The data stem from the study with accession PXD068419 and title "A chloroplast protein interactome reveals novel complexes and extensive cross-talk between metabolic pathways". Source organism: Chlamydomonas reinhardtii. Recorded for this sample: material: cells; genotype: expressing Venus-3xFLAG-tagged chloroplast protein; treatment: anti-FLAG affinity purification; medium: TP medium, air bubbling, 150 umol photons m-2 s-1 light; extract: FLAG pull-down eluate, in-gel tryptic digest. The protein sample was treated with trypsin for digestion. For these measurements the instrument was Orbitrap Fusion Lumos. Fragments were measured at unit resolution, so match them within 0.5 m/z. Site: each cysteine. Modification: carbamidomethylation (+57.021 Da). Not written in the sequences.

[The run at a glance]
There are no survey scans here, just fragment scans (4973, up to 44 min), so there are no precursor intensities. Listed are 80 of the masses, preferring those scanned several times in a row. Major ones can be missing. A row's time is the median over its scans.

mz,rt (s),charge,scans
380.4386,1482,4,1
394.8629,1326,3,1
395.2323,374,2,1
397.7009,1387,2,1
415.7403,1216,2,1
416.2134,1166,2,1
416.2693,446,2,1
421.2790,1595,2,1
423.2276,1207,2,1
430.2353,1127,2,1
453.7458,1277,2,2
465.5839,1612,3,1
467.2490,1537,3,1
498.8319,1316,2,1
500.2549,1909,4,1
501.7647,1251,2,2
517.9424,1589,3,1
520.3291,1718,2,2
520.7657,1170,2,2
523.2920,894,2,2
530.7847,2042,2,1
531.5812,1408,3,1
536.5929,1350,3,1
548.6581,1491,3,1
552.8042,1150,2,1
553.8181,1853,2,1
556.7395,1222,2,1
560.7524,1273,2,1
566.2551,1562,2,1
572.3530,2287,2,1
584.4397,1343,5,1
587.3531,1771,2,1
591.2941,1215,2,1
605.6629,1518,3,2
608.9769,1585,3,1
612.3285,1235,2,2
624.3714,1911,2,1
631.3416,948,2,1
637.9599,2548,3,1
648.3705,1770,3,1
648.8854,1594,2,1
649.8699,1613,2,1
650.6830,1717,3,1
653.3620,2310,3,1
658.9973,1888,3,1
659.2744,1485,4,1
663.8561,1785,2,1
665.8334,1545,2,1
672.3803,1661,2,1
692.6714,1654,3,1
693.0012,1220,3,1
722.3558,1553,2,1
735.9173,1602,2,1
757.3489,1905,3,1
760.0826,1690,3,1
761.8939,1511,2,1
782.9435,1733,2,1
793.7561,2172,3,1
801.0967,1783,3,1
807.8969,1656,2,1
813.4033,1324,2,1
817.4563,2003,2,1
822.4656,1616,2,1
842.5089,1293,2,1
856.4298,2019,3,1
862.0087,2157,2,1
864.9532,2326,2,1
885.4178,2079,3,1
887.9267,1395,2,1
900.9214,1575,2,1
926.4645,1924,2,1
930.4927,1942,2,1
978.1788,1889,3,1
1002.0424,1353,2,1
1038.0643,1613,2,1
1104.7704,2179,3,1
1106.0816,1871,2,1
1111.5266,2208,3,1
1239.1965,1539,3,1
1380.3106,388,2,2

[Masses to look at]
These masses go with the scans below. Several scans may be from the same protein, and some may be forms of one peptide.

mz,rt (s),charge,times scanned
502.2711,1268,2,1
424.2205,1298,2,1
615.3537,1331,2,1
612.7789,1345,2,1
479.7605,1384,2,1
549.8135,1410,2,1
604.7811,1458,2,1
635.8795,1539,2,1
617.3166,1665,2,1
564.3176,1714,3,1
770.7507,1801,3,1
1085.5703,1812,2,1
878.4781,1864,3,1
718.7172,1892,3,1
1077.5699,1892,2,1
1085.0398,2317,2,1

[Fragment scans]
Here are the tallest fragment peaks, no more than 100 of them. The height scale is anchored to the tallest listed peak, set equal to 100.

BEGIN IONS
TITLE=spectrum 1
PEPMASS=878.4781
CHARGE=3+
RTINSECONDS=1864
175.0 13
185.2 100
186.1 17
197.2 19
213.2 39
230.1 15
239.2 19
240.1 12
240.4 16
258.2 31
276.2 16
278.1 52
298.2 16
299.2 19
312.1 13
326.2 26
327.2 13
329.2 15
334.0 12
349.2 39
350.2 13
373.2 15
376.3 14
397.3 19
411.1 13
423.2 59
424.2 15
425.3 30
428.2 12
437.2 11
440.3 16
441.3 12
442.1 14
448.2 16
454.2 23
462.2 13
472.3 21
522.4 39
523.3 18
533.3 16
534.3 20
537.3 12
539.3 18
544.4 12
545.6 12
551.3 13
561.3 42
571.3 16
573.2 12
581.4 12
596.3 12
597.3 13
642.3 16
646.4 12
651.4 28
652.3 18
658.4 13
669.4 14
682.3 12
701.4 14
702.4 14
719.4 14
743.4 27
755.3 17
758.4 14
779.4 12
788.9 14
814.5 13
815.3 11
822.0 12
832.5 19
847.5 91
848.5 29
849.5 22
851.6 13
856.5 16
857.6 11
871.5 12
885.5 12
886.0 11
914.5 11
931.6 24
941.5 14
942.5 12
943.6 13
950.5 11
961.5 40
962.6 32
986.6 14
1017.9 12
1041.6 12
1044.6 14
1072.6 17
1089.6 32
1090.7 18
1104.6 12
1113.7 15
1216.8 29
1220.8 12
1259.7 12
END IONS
Sequences that fit:
  IVYNALKEIGDVTQKNPVEVFEK | 0.99
Annotated peaks: 276.2 [y_2+], 423.2 [y_3+], 522.4 [y_4+], 651.4 [y_5+], 847.5 [y_7+], 961.5 [y_8+], 1089.6 [y_9+], 213.2 [b_2+], 376.3 [b_3+], 561.3 [b_5+], 931.6 [b_8+], 1044.6 [b_9+], 1216.8 [b_11+], 658.4 [b_12++], 258.2 [y_2-H2O+], 472.3 [b_4-H2O+], 914.5 [b_8-NH3+], 185.2 [a_2+], 646.4 [a_6+], 1072.6 [y_19++ or y_9-NH3+], 424.2 [y_3+ iso1], 523.3 [y_4+ iso1], 848.5 [y_7+ iso1], 1090.7 [y_9+ iso1]

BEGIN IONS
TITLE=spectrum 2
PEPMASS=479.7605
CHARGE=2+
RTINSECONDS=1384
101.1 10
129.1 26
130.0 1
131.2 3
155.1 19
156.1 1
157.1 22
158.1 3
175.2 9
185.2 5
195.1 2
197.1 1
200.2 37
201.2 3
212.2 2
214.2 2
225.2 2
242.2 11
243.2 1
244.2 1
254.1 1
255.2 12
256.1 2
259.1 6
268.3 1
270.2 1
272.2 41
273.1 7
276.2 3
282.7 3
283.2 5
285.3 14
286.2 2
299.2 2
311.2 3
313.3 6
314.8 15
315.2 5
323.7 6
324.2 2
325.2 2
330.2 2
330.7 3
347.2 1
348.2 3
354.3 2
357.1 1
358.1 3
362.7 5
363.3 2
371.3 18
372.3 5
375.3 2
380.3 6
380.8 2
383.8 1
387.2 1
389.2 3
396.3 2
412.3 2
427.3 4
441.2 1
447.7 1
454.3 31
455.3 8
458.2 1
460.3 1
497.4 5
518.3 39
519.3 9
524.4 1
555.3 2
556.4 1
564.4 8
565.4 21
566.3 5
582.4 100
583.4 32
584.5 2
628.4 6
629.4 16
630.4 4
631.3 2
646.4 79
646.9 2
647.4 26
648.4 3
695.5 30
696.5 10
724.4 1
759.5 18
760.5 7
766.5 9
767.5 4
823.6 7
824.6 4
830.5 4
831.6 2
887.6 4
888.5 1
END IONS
Sequences that fit:
  AGAIQM[Oxidation]VPR | 0.99
Annotated peaks: 175.2 [y_1+], 272.2 [y_2+], 371.3 [y_3+], 518.3 [y_4+], 646.4 [y_5+], 323.7 [y_5++], 759.5 [y_6+], 380.3 [y_6++], 830.5 [y_7+], 887.6 [y_8+], 129.1 [b_2+], 200.2 [b_3+], 313.3 [b_4+], 157.1 [y_1-H2O+], 255.2 [y_2-NH3+], 354.3 [y_3-NH3+], 628.4 [y_5-H2O+], 629.4 [y_5-NH3+], 766.5 [b_8-H2O+], 101.1 [a_2+], 285.3 [a_4+], 372.3 [y_3+ iso1], 519.3 [y_4+ iso1], 630.4 [y_5-NH3+ iso1], 760.5 [y_6+ iso1], 831.6 [y_7+ iso1], 888.5 [y_8+ iso1]

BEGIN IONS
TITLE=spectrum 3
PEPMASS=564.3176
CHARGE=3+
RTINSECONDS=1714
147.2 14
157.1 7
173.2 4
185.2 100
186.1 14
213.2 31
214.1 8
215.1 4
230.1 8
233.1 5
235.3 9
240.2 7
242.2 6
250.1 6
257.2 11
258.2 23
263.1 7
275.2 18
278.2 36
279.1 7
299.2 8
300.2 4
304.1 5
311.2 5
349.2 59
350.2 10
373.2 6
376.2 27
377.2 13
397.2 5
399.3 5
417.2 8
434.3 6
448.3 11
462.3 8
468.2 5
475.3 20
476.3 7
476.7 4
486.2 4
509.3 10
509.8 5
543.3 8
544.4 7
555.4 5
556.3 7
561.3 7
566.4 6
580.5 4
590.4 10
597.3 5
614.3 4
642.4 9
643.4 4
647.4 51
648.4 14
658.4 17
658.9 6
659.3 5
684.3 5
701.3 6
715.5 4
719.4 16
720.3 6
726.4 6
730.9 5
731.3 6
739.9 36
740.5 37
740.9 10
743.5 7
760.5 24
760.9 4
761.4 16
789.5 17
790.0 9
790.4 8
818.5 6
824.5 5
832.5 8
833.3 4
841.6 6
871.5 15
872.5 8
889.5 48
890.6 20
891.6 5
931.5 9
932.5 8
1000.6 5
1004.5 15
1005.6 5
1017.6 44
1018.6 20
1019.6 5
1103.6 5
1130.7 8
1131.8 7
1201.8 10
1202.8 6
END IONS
Compared with scan 1, this peptide measures about 942.48 Da lighter. The peaks in common include that scan's b_2+, b_5+ and b_8+. Moved by the same mass: scan 1's y_9+ to 147.2 (y_1+ here).
Sequences that fit:
  IVYNALKEIGDVTQK | 0.99
Annotated peaks: 147.2 [y_1+], 275.2 [y_2+], 475.3 [y_4+], 590.4 [y_5+], 647.4 [y_6+], 760.5 [y_7+], 889.5 [y_8+], 1017.6 [y_9+], 509.3 [y_9++], 1130.7 [y_10+], 1201.8 [y_11+], 739.9 [y_13++], 789.5 [y_14++], 213.2 [b_2+], 561.3 [b_5+], 931.5 [b_8+], 257.2 [y_2-H2O+], 258.2 [y_2-NH3+], 743.5 [y_7-NH3+], 543.3 [b_5-H2O+], 185.2 [a_2+], 462.3 [a_4+], 376.2 [y_3+ or b_3+], 658.4 [y_12++ or b_12++], 476.3 [y_4+ iso1], 648.4 [y_6+ iso1], 890.6 [y_8+ iso1], 1018.6 [y_9+ iso1], 1202.8 [y_11+ iso1]

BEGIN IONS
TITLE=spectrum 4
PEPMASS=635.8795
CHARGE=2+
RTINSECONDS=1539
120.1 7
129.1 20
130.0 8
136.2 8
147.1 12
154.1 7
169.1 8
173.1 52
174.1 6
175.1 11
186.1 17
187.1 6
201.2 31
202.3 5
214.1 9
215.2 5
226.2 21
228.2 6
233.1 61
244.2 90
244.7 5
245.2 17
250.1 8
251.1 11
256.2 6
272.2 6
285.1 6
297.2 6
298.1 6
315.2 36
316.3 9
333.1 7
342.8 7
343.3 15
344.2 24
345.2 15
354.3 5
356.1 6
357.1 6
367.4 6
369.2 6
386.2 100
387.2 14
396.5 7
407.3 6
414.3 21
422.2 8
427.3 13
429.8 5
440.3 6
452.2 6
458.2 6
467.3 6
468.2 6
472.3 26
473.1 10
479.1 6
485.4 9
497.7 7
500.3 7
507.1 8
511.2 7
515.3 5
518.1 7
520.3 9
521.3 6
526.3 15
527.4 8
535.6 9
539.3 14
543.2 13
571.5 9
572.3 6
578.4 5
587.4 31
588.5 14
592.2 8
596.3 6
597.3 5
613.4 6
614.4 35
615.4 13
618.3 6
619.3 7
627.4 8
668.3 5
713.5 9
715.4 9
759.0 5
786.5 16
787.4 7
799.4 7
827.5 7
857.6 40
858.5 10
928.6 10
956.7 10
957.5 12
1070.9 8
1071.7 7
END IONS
Sequences that fit:
  SLNVAAKPFVPK | 0.99
Annotated peaks: 147.1 [y_1+], 244.2 [y_2+], 343.3 [y_3+], 587.4 [y_5+], 715.4 [y_6+], 786.5 [y_7+], 857.6 [y_8+], 956.7 [y_9+], 201.2 [b_2+], 315.2 [b_3+], 414.3 [b_4+], 485.4 [b_5+], 928.6 [b_9+], 129.1 [y_1-H2O+], 226.2 [y_2-H2O+], 472.3 [y_4-H2O+], 297.2 [b_3-H2O+], 467.3 [b_5-H2O+], 468.2 [b_5-NH3+], 539.3 [b_6-NH3+], 173.1 [a_2+], 386.2 [a_4+], 120.1 [imm F], 588.5 [y_5+ iso1], 787.4 [y_7+ iso1], 858.5 [y_8+ iso1]

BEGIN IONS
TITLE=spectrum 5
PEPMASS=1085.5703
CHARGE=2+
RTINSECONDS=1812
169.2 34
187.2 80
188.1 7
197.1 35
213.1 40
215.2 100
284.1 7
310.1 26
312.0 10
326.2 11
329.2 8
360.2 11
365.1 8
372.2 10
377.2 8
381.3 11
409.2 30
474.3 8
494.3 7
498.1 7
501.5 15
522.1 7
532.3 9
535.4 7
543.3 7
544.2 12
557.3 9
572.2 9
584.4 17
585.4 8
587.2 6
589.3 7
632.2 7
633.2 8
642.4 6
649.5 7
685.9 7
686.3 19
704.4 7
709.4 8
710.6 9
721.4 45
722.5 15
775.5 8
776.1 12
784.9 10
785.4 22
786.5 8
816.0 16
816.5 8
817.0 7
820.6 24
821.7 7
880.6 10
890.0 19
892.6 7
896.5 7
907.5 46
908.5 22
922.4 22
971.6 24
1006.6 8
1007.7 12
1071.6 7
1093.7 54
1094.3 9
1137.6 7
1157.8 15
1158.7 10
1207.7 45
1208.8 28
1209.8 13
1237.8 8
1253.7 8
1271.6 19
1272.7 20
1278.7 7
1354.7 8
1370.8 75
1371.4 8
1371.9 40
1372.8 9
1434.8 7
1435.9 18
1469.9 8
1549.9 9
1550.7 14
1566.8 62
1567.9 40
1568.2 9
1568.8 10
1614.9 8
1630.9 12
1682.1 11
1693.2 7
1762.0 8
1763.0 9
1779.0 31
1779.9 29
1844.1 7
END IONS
Sequences that fit:
  TLLPDPVYNSVSVHM[Oxidation]LVNR | 0.98
Annotated peaks: 501.5 [y_4+], 785.4 [y_6+], 971.6 [y_8+], 1157.8 [y_10+], 1271.6 [y_11+], 1434.8 [y_12+], 1630.9 [y_14+], 816.0 [y_14++], 215.2 [b_2+], 1253.7 [y_11-H2O+], 197.1 [b_2-H2O+], 310.1 [b_3-H2O+], 522.1 [b_5-H2O+], 187.2 [a_2+], 786.5 [y_6+ iso1], 1158.7 [y_10+ iso1]

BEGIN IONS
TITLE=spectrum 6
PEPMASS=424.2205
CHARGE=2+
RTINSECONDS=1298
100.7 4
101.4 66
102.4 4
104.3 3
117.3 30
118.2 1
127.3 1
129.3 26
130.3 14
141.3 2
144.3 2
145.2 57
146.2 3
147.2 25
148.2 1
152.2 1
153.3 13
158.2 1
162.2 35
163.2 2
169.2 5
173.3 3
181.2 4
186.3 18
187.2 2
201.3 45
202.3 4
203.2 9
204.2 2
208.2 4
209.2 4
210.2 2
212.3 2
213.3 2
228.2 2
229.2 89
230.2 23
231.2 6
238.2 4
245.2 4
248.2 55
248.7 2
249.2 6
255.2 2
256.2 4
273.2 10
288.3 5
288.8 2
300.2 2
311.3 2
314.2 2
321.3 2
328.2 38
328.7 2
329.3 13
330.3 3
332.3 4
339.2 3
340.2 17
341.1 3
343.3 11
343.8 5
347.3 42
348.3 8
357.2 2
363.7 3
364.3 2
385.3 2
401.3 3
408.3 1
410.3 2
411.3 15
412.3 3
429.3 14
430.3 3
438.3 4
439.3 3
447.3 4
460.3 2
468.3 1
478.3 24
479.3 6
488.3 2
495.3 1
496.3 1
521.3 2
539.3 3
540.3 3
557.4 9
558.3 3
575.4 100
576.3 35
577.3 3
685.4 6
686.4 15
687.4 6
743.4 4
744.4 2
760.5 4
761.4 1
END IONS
Sequences that fit:
  SGQPMVTK | 0.99
Annotated peaks: 147.2 [y_1+], 248.2 [y_2+], 347.3 [y_3+], 478.3 [y_4+], 575.4 [y_5+], 760.5 [y_7+], 145.2 [b_2+], 273.2 [b_3+], 460.3 [y_4-H2O+], 557.4 [y_5-H2O+], 685.4 [y_6-H2O+], 686.4 [y_6-NH3+], 343.3 [y_6-H2O++], 743.4 [y_7-NH3+], 255.2 [b_3-H2O+], 256.2 [b_3-NH3+], 117.3 [a_2+], 245.2 [a_3+], 479.3 [y_4+ iso1], 576.3 [y_5+ iso1], 687.4 [y_6-NH3+ iso1], 744.4 [y_7-NH3+ iso1], 761.4 [y_7+ iso1]

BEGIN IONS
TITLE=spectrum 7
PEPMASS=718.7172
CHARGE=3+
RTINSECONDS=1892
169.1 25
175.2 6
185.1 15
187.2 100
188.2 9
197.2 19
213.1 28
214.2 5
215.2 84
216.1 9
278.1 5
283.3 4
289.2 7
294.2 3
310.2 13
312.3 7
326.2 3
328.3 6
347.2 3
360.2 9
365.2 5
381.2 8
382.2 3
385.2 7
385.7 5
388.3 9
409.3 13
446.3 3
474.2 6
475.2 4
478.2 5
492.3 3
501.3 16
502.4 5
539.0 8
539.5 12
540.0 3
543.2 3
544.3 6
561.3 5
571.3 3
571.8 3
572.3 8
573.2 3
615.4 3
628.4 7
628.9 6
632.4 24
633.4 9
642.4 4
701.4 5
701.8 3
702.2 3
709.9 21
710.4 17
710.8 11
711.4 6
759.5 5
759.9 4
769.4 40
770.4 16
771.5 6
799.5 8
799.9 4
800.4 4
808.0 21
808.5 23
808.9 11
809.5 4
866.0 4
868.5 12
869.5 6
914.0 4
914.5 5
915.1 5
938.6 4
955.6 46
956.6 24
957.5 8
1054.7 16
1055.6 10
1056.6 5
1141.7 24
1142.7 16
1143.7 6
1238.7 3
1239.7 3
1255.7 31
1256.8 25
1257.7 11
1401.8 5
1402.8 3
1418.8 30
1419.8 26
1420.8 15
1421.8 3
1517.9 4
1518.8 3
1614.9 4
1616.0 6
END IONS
Compared with scan 5, the neutral mass is about 16.00 Da lighter. Shared peaks include that scan's b_2+ and y_4+. Shifted by that mass: scan 5's y_6+ to 769.4, y_8+ to 955.6, y_10+ to 1141.7, y_11+ to 1255.7, y_12+ to 1418.8.
Sequences that fit:
  TLLPDPVYNSVSVHMLVNR | 0.99
Annotated peaks: 175.2 [y_1+], 289.2 [y_2+], 388.3 [y_3+], 501.3 [y_4+], 632.4 [y_5+], 769.4 [y_6+], 868.5 [y_7+], 955.6 [y_8+], 1054.7 [y_9+], 1141.7 [y_10+], 571.3 [y_10++], 1255.7 [y_11+], 628.4 [y_11++], 1418.8 [y_12+], 709.9 [y_12++], 1517.9 [y_13+], 759.5 [y_13++], 1614.9 [y_14+], 808.0 [y_14++], 914.0 [y_16++], 215.2 [b_2+], 328.3 [b_3+], 615.4 [y_5-NH3+], 938.6 [y_8-NH3+], 1238.7 [y_11-NH3+], 1401.8 [y_12-NH3+], 197.2 [b_2-H2O+], 187.2 [a_2+], 502.4 [y_4+ iso1], 633.4 [y_5+ iso1], 770.4 [y_6+ iso1], 869.5 [y_7+ iso1], 956.6 [y_8+ iso1], 1055.6 [y_9+ iso1], 1142.7 [y_10+ iso1], 1239.7 [y_11-NH3+ iso1], 1256.8 [y_11+ iso1], 1402.8 [y_12-NH3+ iso1], 1419.8 [y_12+ iso1], 1518.8 [y_13+ iso1]

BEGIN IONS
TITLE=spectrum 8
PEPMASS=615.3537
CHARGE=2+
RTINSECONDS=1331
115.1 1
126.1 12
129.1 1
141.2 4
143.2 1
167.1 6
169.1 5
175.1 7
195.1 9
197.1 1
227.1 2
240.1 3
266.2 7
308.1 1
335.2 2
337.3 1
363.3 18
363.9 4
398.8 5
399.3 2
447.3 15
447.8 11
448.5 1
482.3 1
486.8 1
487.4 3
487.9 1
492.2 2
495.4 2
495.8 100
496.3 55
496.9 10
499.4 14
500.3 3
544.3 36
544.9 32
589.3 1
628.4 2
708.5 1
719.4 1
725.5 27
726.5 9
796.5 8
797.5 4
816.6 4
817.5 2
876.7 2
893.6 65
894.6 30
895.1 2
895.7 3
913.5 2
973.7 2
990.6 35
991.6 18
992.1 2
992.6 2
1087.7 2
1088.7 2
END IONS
Sequences that fit:
  AAPPPAPEPVKR | 0.99
Annotated peaks: 175.1 [y_1+], 499.4 [y_4+], 725.5 [y_6+], 363.3 [y_6++], 796.5 [y_7+], 398.8 [y_7++], 893.6 [y_8+], 447.3 [y_8++], 990.6 [y_9+], 495.8 [y_9++], 1087.7 [y_10+], 544.3 [y_10++], 240.1 [b_3+], 973.7 [y_9-NH3+], 126.1 [b_2-NH3+], 487.4 [b_6-H2O+], 500.3 [y_4+ iso1], 726.5 [y_6+ iso1], 797.5 [y_7+ iso1], 894.6 [y_8+ iso1], 991.6 [y_9+ iso1], 1088.7 [y_10+ iso1]

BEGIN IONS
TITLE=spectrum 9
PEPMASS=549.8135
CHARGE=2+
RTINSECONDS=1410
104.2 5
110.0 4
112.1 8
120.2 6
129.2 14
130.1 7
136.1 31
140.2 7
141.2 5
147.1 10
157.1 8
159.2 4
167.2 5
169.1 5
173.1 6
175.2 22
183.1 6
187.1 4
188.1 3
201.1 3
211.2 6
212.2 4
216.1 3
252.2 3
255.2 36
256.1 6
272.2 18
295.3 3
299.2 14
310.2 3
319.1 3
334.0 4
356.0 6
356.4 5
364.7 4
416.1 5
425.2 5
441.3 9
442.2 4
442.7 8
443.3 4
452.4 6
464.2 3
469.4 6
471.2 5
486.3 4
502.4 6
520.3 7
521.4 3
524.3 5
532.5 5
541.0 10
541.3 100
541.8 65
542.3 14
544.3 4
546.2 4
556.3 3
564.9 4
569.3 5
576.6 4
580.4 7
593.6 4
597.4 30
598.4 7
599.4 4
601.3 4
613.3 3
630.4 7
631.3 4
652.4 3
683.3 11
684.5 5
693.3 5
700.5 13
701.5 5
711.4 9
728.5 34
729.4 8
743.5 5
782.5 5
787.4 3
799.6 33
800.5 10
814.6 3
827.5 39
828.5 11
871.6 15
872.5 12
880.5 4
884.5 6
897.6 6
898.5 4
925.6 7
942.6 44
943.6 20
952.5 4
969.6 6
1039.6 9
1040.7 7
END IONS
Sequences that fit:
  RAGAIQMVPR | 0.99
Annotated peaks: 175.2 [y_1+], 272.2 [y_2+], 502.4 [y_4+], 630.4 [y_5+], 743.5 [y_6+], 814.6 [y_7+], 871.6 [y_8+], 942.6 [y_9+], 469.4 [b_5+], 597.4 [b_6+], 299.2 [b_6++], 728.5 [b_7+], 827.5 [b_8+], 613.3 [y_5-NH3+], 925.6 [y_9-NH3+], 211.2 [b_2-NH3+], 580.4 [b_6-NH3+], 711.4 [b_7-NH3+], 129.2 [a_1+], 700.5 [a_7+], 541.0 [precursor-H2O++], 104.2 [imm M], 598.4 [b_6+ iso1], 729.4 [b_7+ iso1], 828.5 [b_8+ iso1], 943.6 [y_9+ iso1]

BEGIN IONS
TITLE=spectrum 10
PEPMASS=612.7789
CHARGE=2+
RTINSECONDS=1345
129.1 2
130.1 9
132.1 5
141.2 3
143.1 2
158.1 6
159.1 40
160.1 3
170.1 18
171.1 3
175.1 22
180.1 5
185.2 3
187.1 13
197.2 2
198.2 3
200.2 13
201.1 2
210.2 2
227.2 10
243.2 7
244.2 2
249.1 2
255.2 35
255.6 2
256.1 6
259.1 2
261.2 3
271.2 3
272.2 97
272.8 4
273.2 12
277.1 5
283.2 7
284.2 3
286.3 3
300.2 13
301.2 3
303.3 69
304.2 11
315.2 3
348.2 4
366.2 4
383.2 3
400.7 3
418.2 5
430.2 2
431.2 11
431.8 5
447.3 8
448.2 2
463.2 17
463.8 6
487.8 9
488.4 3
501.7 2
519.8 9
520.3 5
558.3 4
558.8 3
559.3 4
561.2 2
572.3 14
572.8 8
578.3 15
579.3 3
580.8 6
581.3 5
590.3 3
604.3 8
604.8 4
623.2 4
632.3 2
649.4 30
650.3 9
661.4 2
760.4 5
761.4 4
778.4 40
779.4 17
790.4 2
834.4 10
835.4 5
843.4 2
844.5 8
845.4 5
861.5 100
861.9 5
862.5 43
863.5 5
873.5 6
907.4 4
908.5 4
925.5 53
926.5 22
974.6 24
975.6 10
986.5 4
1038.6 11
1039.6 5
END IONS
Sequences that fit:
  WIM[Oxidation]EACDKR | 0.99
Annotated peaks: 175.1 [y_1+], 303.3 [y_2+], 418.2 [y_3+], 578.3 [y_4+], 649.4 [y_5+], 778.4 [y_6+], 925.5 [y_7+], 463.2 [y_7++], 1038.6 [y_8+], 519.8 [y_8++], 300.2 [b_2+], 447.3 [b_3+], 286.3 [y_2-NH3+], 632.3 [y_5-NH3+], 760.4 [y_6-H2O+], 907.4 [y_7-H2O+], 558.3 [b_4-H2O+], 272.2 [a_2+], 448.2 [b_3+ iso1], 579.3 [y_4+ iso1], 650.3 [y_5+ iso1], 779.4 [y_6+ iso1], 926.5 [y_7+ iso1], 1039.6 [y_8+ iso1]

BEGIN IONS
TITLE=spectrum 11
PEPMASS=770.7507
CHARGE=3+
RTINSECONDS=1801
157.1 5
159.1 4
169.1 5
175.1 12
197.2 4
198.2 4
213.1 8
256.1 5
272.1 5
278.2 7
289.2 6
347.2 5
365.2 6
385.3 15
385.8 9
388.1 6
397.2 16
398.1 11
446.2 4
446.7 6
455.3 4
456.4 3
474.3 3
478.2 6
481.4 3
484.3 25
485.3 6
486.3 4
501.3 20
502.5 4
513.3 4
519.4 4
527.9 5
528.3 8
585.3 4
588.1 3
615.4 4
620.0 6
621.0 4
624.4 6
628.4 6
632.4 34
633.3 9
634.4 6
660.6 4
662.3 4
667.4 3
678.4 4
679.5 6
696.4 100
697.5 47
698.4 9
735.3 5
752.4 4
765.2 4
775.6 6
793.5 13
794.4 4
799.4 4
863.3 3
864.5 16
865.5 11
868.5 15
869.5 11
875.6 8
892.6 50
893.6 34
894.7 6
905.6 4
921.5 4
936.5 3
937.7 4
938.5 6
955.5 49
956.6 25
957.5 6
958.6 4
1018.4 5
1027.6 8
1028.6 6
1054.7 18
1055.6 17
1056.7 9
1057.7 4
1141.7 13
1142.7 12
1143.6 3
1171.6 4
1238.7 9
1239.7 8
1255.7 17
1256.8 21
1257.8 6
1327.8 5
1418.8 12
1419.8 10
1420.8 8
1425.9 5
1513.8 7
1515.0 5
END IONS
Compared with scan 7, this peptide measures about 156.10 Da heavier. The peaks in common include that scan's y_5+, y_7+, y_8+, y_9+, y_10+, y_11+, y_11++ and y_12+. Shifted by that mass: scan 7's b_3+ to 484.3 (b_4+ here).
Sequences that fit:
  RTLLPDPVYNSVSVHMLVNR | 0.99
Annotated peaks: 175.1 [y_1+], 289.2 [y_2+], 501.3 [y_4+], 632.4 [y_5+], 385.3 [y_6++], 868.5 [y_7+], 955.5 [y_8+], 1054.7 [y_9+], 1141.7 [y_10+], 1255.7 [y_11+], 628.4 [y_11++], 1418.8 [y_12+], 484.3 [b_4+], 696.4 [b_6+], 793.5 [b_7+], 397.2 [b_7++], 892.6 [b_8+], 585.3 [b_10++], 1256.8 [b_11+], 157.1 [y_1-H2O+], 272.1 [y_2-NH3+], 615.4 [y_5-NH3+], 752.4 [y_6-NH3+], 938.5 [y_8-NH3+], 775.6 [b_7-H2O+], 875.6 [b_8-NH3+], 864.5 [a_8+], 1238.7 [b_11-H2O+ or y_11-NH3+], 485.3 [b_4+ iso1], 502.5 [y_4+ iso1], 633.3 [y_5+ iso1], 697.5 [b_6+ iso1], 794.4 [b_7+ iso1], 893.6 [b_8+ iso1], 956.6 [y_8+ iso1], 1257.8 [b_11+ iso1], 1419.8 [y_12+ iso1]

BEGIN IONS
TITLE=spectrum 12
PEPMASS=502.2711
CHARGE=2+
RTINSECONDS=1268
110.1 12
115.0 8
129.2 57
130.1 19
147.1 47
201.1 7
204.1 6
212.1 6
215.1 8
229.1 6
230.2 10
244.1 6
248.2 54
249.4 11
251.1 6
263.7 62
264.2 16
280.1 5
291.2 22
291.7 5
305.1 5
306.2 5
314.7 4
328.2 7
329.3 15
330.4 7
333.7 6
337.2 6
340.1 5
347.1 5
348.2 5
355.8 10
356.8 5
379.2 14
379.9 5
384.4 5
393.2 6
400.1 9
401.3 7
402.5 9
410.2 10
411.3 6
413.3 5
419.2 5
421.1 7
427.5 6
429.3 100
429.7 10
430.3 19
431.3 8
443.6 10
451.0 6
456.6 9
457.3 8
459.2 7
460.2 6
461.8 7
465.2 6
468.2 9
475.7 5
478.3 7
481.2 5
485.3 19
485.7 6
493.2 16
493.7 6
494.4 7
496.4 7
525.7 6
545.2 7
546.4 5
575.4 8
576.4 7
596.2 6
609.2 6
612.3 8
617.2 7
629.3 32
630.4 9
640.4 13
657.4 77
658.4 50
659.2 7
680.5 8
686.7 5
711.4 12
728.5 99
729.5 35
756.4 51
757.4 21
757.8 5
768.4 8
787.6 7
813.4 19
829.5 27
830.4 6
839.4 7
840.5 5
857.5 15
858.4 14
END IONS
Compared with scan 6, this peptide measures about 156.10 Da heavier. The peaks in common include that scan's y_1+, y_2+, y_4+ and y_5+. Moved by the same mass: scan 6's b_3+ to 429.3 (b_4+ here).
Sequences that fit:
  RSGQPMVTK | 0.90
Annotated peaks: 147.1 [y_1+], 248.2 [y_2+], 478.3 [y_4+], 575.4 [y_5+], 244.1 [b_2+], 429.3 [b_4+], 215.1 [b_4++], 263.7 [b_5++], 657.4 [b_6+], 756.4 [b_7+], 857.5 [b_8+], 230.2 [y_2-H2O+], 640.4 [b_6-NH3+], 839.4 [b_8-H2O+], 129.2 [a_1+], 329.3 [y_3-H2O+ or b_6++], 829.5 [y_8-H2O+ or a_8+], 493.2 [precursor-H2O++], 757.4 [b_7+ iso1]

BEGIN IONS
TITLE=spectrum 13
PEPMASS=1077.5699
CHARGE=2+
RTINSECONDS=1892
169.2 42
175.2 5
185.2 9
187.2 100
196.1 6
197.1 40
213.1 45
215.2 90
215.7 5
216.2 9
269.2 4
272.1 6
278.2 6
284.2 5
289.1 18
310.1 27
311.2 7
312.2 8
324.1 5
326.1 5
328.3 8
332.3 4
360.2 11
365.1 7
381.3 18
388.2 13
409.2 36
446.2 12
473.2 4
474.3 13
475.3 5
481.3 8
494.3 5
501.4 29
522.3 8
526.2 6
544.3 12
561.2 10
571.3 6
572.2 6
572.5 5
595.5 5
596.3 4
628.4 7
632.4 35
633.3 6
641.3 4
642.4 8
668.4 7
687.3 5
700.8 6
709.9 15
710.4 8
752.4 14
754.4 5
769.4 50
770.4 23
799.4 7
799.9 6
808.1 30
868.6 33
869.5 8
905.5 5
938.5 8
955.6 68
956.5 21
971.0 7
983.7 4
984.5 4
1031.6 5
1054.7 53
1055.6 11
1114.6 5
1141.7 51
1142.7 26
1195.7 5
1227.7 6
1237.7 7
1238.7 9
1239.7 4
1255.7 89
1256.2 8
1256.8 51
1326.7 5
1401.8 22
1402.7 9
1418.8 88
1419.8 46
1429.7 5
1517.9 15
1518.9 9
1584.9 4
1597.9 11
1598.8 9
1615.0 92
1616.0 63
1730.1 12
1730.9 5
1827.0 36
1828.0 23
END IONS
Same neutral mass as scan 7, at another charge and at about the same time. The peaks in common include that scan's y_10+, y_11+, y_11++, y_12+, y_12++, y_13+, y_14+ and y_14++.
Sequences that fit:
  TLLPDPVYNSVSVHMLVNR | 0.99
Annotated peaks: 175.2 [y_1+], 289.1 [y_2+], 388.2 [y_3+], 501.4 [y_4+], 632.4 [y_5+], 769.4 [y_6+], 868.6 [y_7+], 955.6 [y_8+], 1054.7 [y_9+], 1141.7 [y_10+], 1255.7 [y_11+], 628.4 [y_11++], 1418.8 [y_12+], 709.9 [y_12++], 1517.9 [y_13+], 1615.0 [y_14+], 808.1 [y_14++], 1730.1 [y_15+], 1827.0 [y_16+], 215.2 [b_2+], 328.3 [b_3+], 752.4 [y_6-NH3+], 938.5 [y_8-NH3+], 1237.7 [y_11-H2O+], 1238.7 [y_11-NH3+], 1401.8 [y_12-NH3+], 1597.9 [y_14-NH3+], 197.1 [b_2-H2O+], 310.1 [b_3-H2O+], 522.3 [b_5-H2O+], 187.2 [a_2+], 633.3 [y_5+ iso1], 770.4 [y_6+ iso1], 869.5 [y_7+ iso1], 956.5 [y_8+ iso1], 1055.6 [y_9+ iso1], 1142.7 [y_10+ iso1], 1239.7 [y_11-NH3+ iso1], 1402.7 [y_12-NH3+ iso1], 1419.8 [y_12+ iso1], 1518.9 [y_13+ iso1], 1598.8 [y_14-NH3+ iso1], 1616.0 [y_14+ iso1], 1730.9 [y_15+ iso1], 1828.0 [y_16+ iso1]

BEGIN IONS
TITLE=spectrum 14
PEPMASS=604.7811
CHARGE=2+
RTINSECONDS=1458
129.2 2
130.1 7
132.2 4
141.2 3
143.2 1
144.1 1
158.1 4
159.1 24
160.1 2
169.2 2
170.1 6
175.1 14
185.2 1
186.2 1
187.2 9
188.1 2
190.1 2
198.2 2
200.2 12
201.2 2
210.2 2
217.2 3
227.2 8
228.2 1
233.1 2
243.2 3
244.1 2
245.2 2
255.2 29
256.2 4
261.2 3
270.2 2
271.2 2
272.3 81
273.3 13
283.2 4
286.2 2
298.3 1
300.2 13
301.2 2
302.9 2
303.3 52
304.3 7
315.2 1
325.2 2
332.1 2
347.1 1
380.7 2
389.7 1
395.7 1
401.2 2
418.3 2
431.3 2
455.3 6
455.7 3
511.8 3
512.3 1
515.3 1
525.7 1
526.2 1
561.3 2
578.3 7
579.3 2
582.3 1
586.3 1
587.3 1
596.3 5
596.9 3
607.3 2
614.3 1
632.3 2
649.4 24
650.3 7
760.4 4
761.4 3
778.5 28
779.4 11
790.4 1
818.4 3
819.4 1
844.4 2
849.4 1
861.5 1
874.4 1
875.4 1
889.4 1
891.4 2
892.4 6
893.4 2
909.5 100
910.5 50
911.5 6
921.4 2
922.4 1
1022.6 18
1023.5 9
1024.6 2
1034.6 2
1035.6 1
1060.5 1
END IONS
Against scan 10, this peptide measures about 16.00 Da lighter. The peaks in common include that scan's b_2+, y_1+, y_2+, y_3+, y_4+, y_5+ and y_6+. Shifted by that mass, divided by the ion's charge: that scan's y_7+ to 909.5, y_7++ to 455.3, y_8+ to 1022.6.
Sequences that fit:
  WIMEACDKR | 0.99
Annotated peaks: 175.1 [y_1+], 303.3 [y_2+], 418.3 [y_3+], 578.3 [y_4+], 649.4 [y_5+], 778.5 [y_6+], 909.5 [y_7+], 455.3 [y_7++], 1022.6 [y_8+], 300.2 [b_2+], 1034.6 [b_8+], 158.1 [y_1-NH3+], 286.2 [y_2-NH3+], 401.2 [y_3-NH3+], 632.3 [y_5-NH3+], 760.4 [y_6-H2O+], 892.4 [y_7-NH3+], 283.2 [b_2-NH3+], 272.3 [a_2+], 579.3 [y_4+ iso1], 650.3 [y_5+ iso1], 779.4 [y_6+ iso1], 893.4 [y_7-NH3+ iso1], 910.5 [y_7+ iso1], 1023.5 [y_8+ iso1], 1035.6 [b_8+ iso1]

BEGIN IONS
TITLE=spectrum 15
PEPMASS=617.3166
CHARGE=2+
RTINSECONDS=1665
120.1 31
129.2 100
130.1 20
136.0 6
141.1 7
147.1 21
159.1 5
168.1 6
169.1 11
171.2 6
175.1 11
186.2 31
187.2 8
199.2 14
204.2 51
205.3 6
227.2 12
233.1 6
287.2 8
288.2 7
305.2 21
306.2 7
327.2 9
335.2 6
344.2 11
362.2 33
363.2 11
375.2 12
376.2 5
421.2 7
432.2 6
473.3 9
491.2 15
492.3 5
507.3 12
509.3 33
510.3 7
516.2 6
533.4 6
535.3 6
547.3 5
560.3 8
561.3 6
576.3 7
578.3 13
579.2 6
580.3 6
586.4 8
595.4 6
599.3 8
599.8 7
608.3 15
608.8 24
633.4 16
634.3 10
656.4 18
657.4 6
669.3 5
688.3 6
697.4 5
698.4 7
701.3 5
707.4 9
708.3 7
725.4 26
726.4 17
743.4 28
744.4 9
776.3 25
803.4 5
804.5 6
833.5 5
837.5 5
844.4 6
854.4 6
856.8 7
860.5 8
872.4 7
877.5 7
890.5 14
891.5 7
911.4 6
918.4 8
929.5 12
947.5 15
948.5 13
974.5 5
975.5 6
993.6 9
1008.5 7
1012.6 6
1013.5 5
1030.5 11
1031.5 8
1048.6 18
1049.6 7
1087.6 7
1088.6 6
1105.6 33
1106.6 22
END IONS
Sequences that fit:
  KGTGFSFFGTGK | 0.99
Annotated peaks: 147.1 [y_1+], 204.2 [y_2+], 305.2 [y_3+], 362.2 [y_4+], 509.3 [y_5+], 656.4 [y_6+], 743.4 [y_7+], 890.5 [y_8+], 947.5 [y_9+], 1048.6 [y_10+], 1105.6 [y_11+], 186.2 [b_2+], 287.2 [b_3+], 344.2 [b_4+], 491.2 [b_5+], 578.3 [b_6+], 725.4 [b_7+], 929.5 [b_9+], 1030.5 [b_10+], 129.2 [y_1-H2O+], 168.1 [b_2-H2O+], 169.1 [b_2-NH3+], 327.2 [b_4-NH3+], 473.3 [b_5-H2O+], 560.3 [b_6-H2O+], 707.4 [b_7-H2O+], 854.4 [b_8-H2O+], 911.4 [b_9-H2O+], 1012.6 [b_10-H2O+], 697.4 [a_7+], 608.3 [precursor-H2O++], 120.1 [imm F], 363.2 [y_4+ iso1], 510.3 [y_5+ iso1], 579.2 [b_6+ iso1], 657.4 [y_6+ iso1], 744.4 [y_7+ iso1], 891.5 [y_8+ iso1], 1049.6 [y_10+ iso1], 1106.6 [y_11+ iso1]

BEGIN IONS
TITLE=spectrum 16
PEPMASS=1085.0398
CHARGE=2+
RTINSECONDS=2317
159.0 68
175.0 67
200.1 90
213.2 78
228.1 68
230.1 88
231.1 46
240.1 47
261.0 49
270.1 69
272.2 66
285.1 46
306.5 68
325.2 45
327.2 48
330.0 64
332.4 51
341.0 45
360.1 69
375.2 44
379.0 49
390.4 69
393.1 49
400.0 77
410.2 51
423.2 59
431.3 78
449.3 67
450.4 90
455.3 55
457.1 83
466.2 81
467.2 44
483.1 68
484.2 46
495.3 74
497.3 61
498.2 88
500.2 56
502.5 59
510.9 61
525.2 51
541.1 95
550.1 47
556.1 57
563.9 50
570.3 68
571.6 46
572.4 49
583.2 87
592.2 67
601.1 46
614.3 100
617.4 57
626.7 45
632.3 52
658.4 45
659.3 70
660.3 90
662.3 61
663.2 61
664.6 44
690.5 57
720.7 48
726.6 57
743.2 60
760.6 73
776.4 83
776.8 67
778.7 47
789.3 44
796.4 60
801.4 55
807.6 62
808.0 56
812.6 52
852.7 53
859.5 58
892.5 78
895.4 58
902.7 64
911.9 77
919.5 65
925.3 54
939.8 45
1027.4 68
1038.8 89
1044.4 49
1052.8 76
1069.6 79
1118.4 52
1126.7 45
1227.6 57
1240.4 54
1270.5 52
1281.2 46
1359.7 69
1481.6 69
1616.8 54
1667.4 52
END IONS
Sequences that fit: unidentified

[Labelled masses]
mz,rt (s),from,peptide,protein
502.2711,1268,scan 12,RSGQPMVTK,rps7
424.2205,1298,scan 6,SGQPMVTK,rps7
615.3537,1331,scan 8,AAPPPAPEPVKR,Uncharacterized protein (A0A2K3E0L8)
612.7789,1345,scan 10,WIM[Oxidation]EACDKR,rps7
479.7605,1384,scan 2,AGAIQM[Oxidation]VPR,rps7
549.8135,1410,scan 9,RAGAIQMVPR,rps7
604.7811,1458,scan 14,WIMEACDKR,rps7
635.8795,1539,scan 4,SLNVAAKPFVPK,THO complex subunit 2 (A0A2K3D2S9)
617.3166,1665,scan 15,KGTGFSFFGTGK,Uncharacterized protein (A0A2K3E0L8)
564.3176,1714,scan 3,IVYNALKEIGDVTQK,rps7
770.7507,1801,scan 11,RTLLPDPVYNSVSVHMLVNR,rps7
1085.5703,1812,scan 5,TLLPDPVYNSVSVHM[Oxidation]LVNR,rps7
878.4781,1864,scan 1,IVYNALKEIGDVTQKNPVEVFEK,rps7
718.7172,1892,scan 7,TLLPDPVYNSVSVHMLVNR,rps7
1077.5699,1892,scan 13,TLLPDPVYNSVSVHMLVNR,rps7
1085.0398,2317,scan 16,unassigned,-

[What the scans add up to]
- Scans 1, 2, 3, 5, 6, 7, 9, 10, 11, 12, 13 and 14: 9 peptides of Small ribosomal subunit protein uS7c (rps7, P48267). These scans cover residues 10-29, 42-64, 80-89 and 104-120 of its 168 residues.
- Scans 8 and 15: 2 peptides of Uncharacterized protein (CHLRE_02g081250v5, A0A2K3E0L8). These scans cover residues 509-520 and 651-662 of its 763 residues.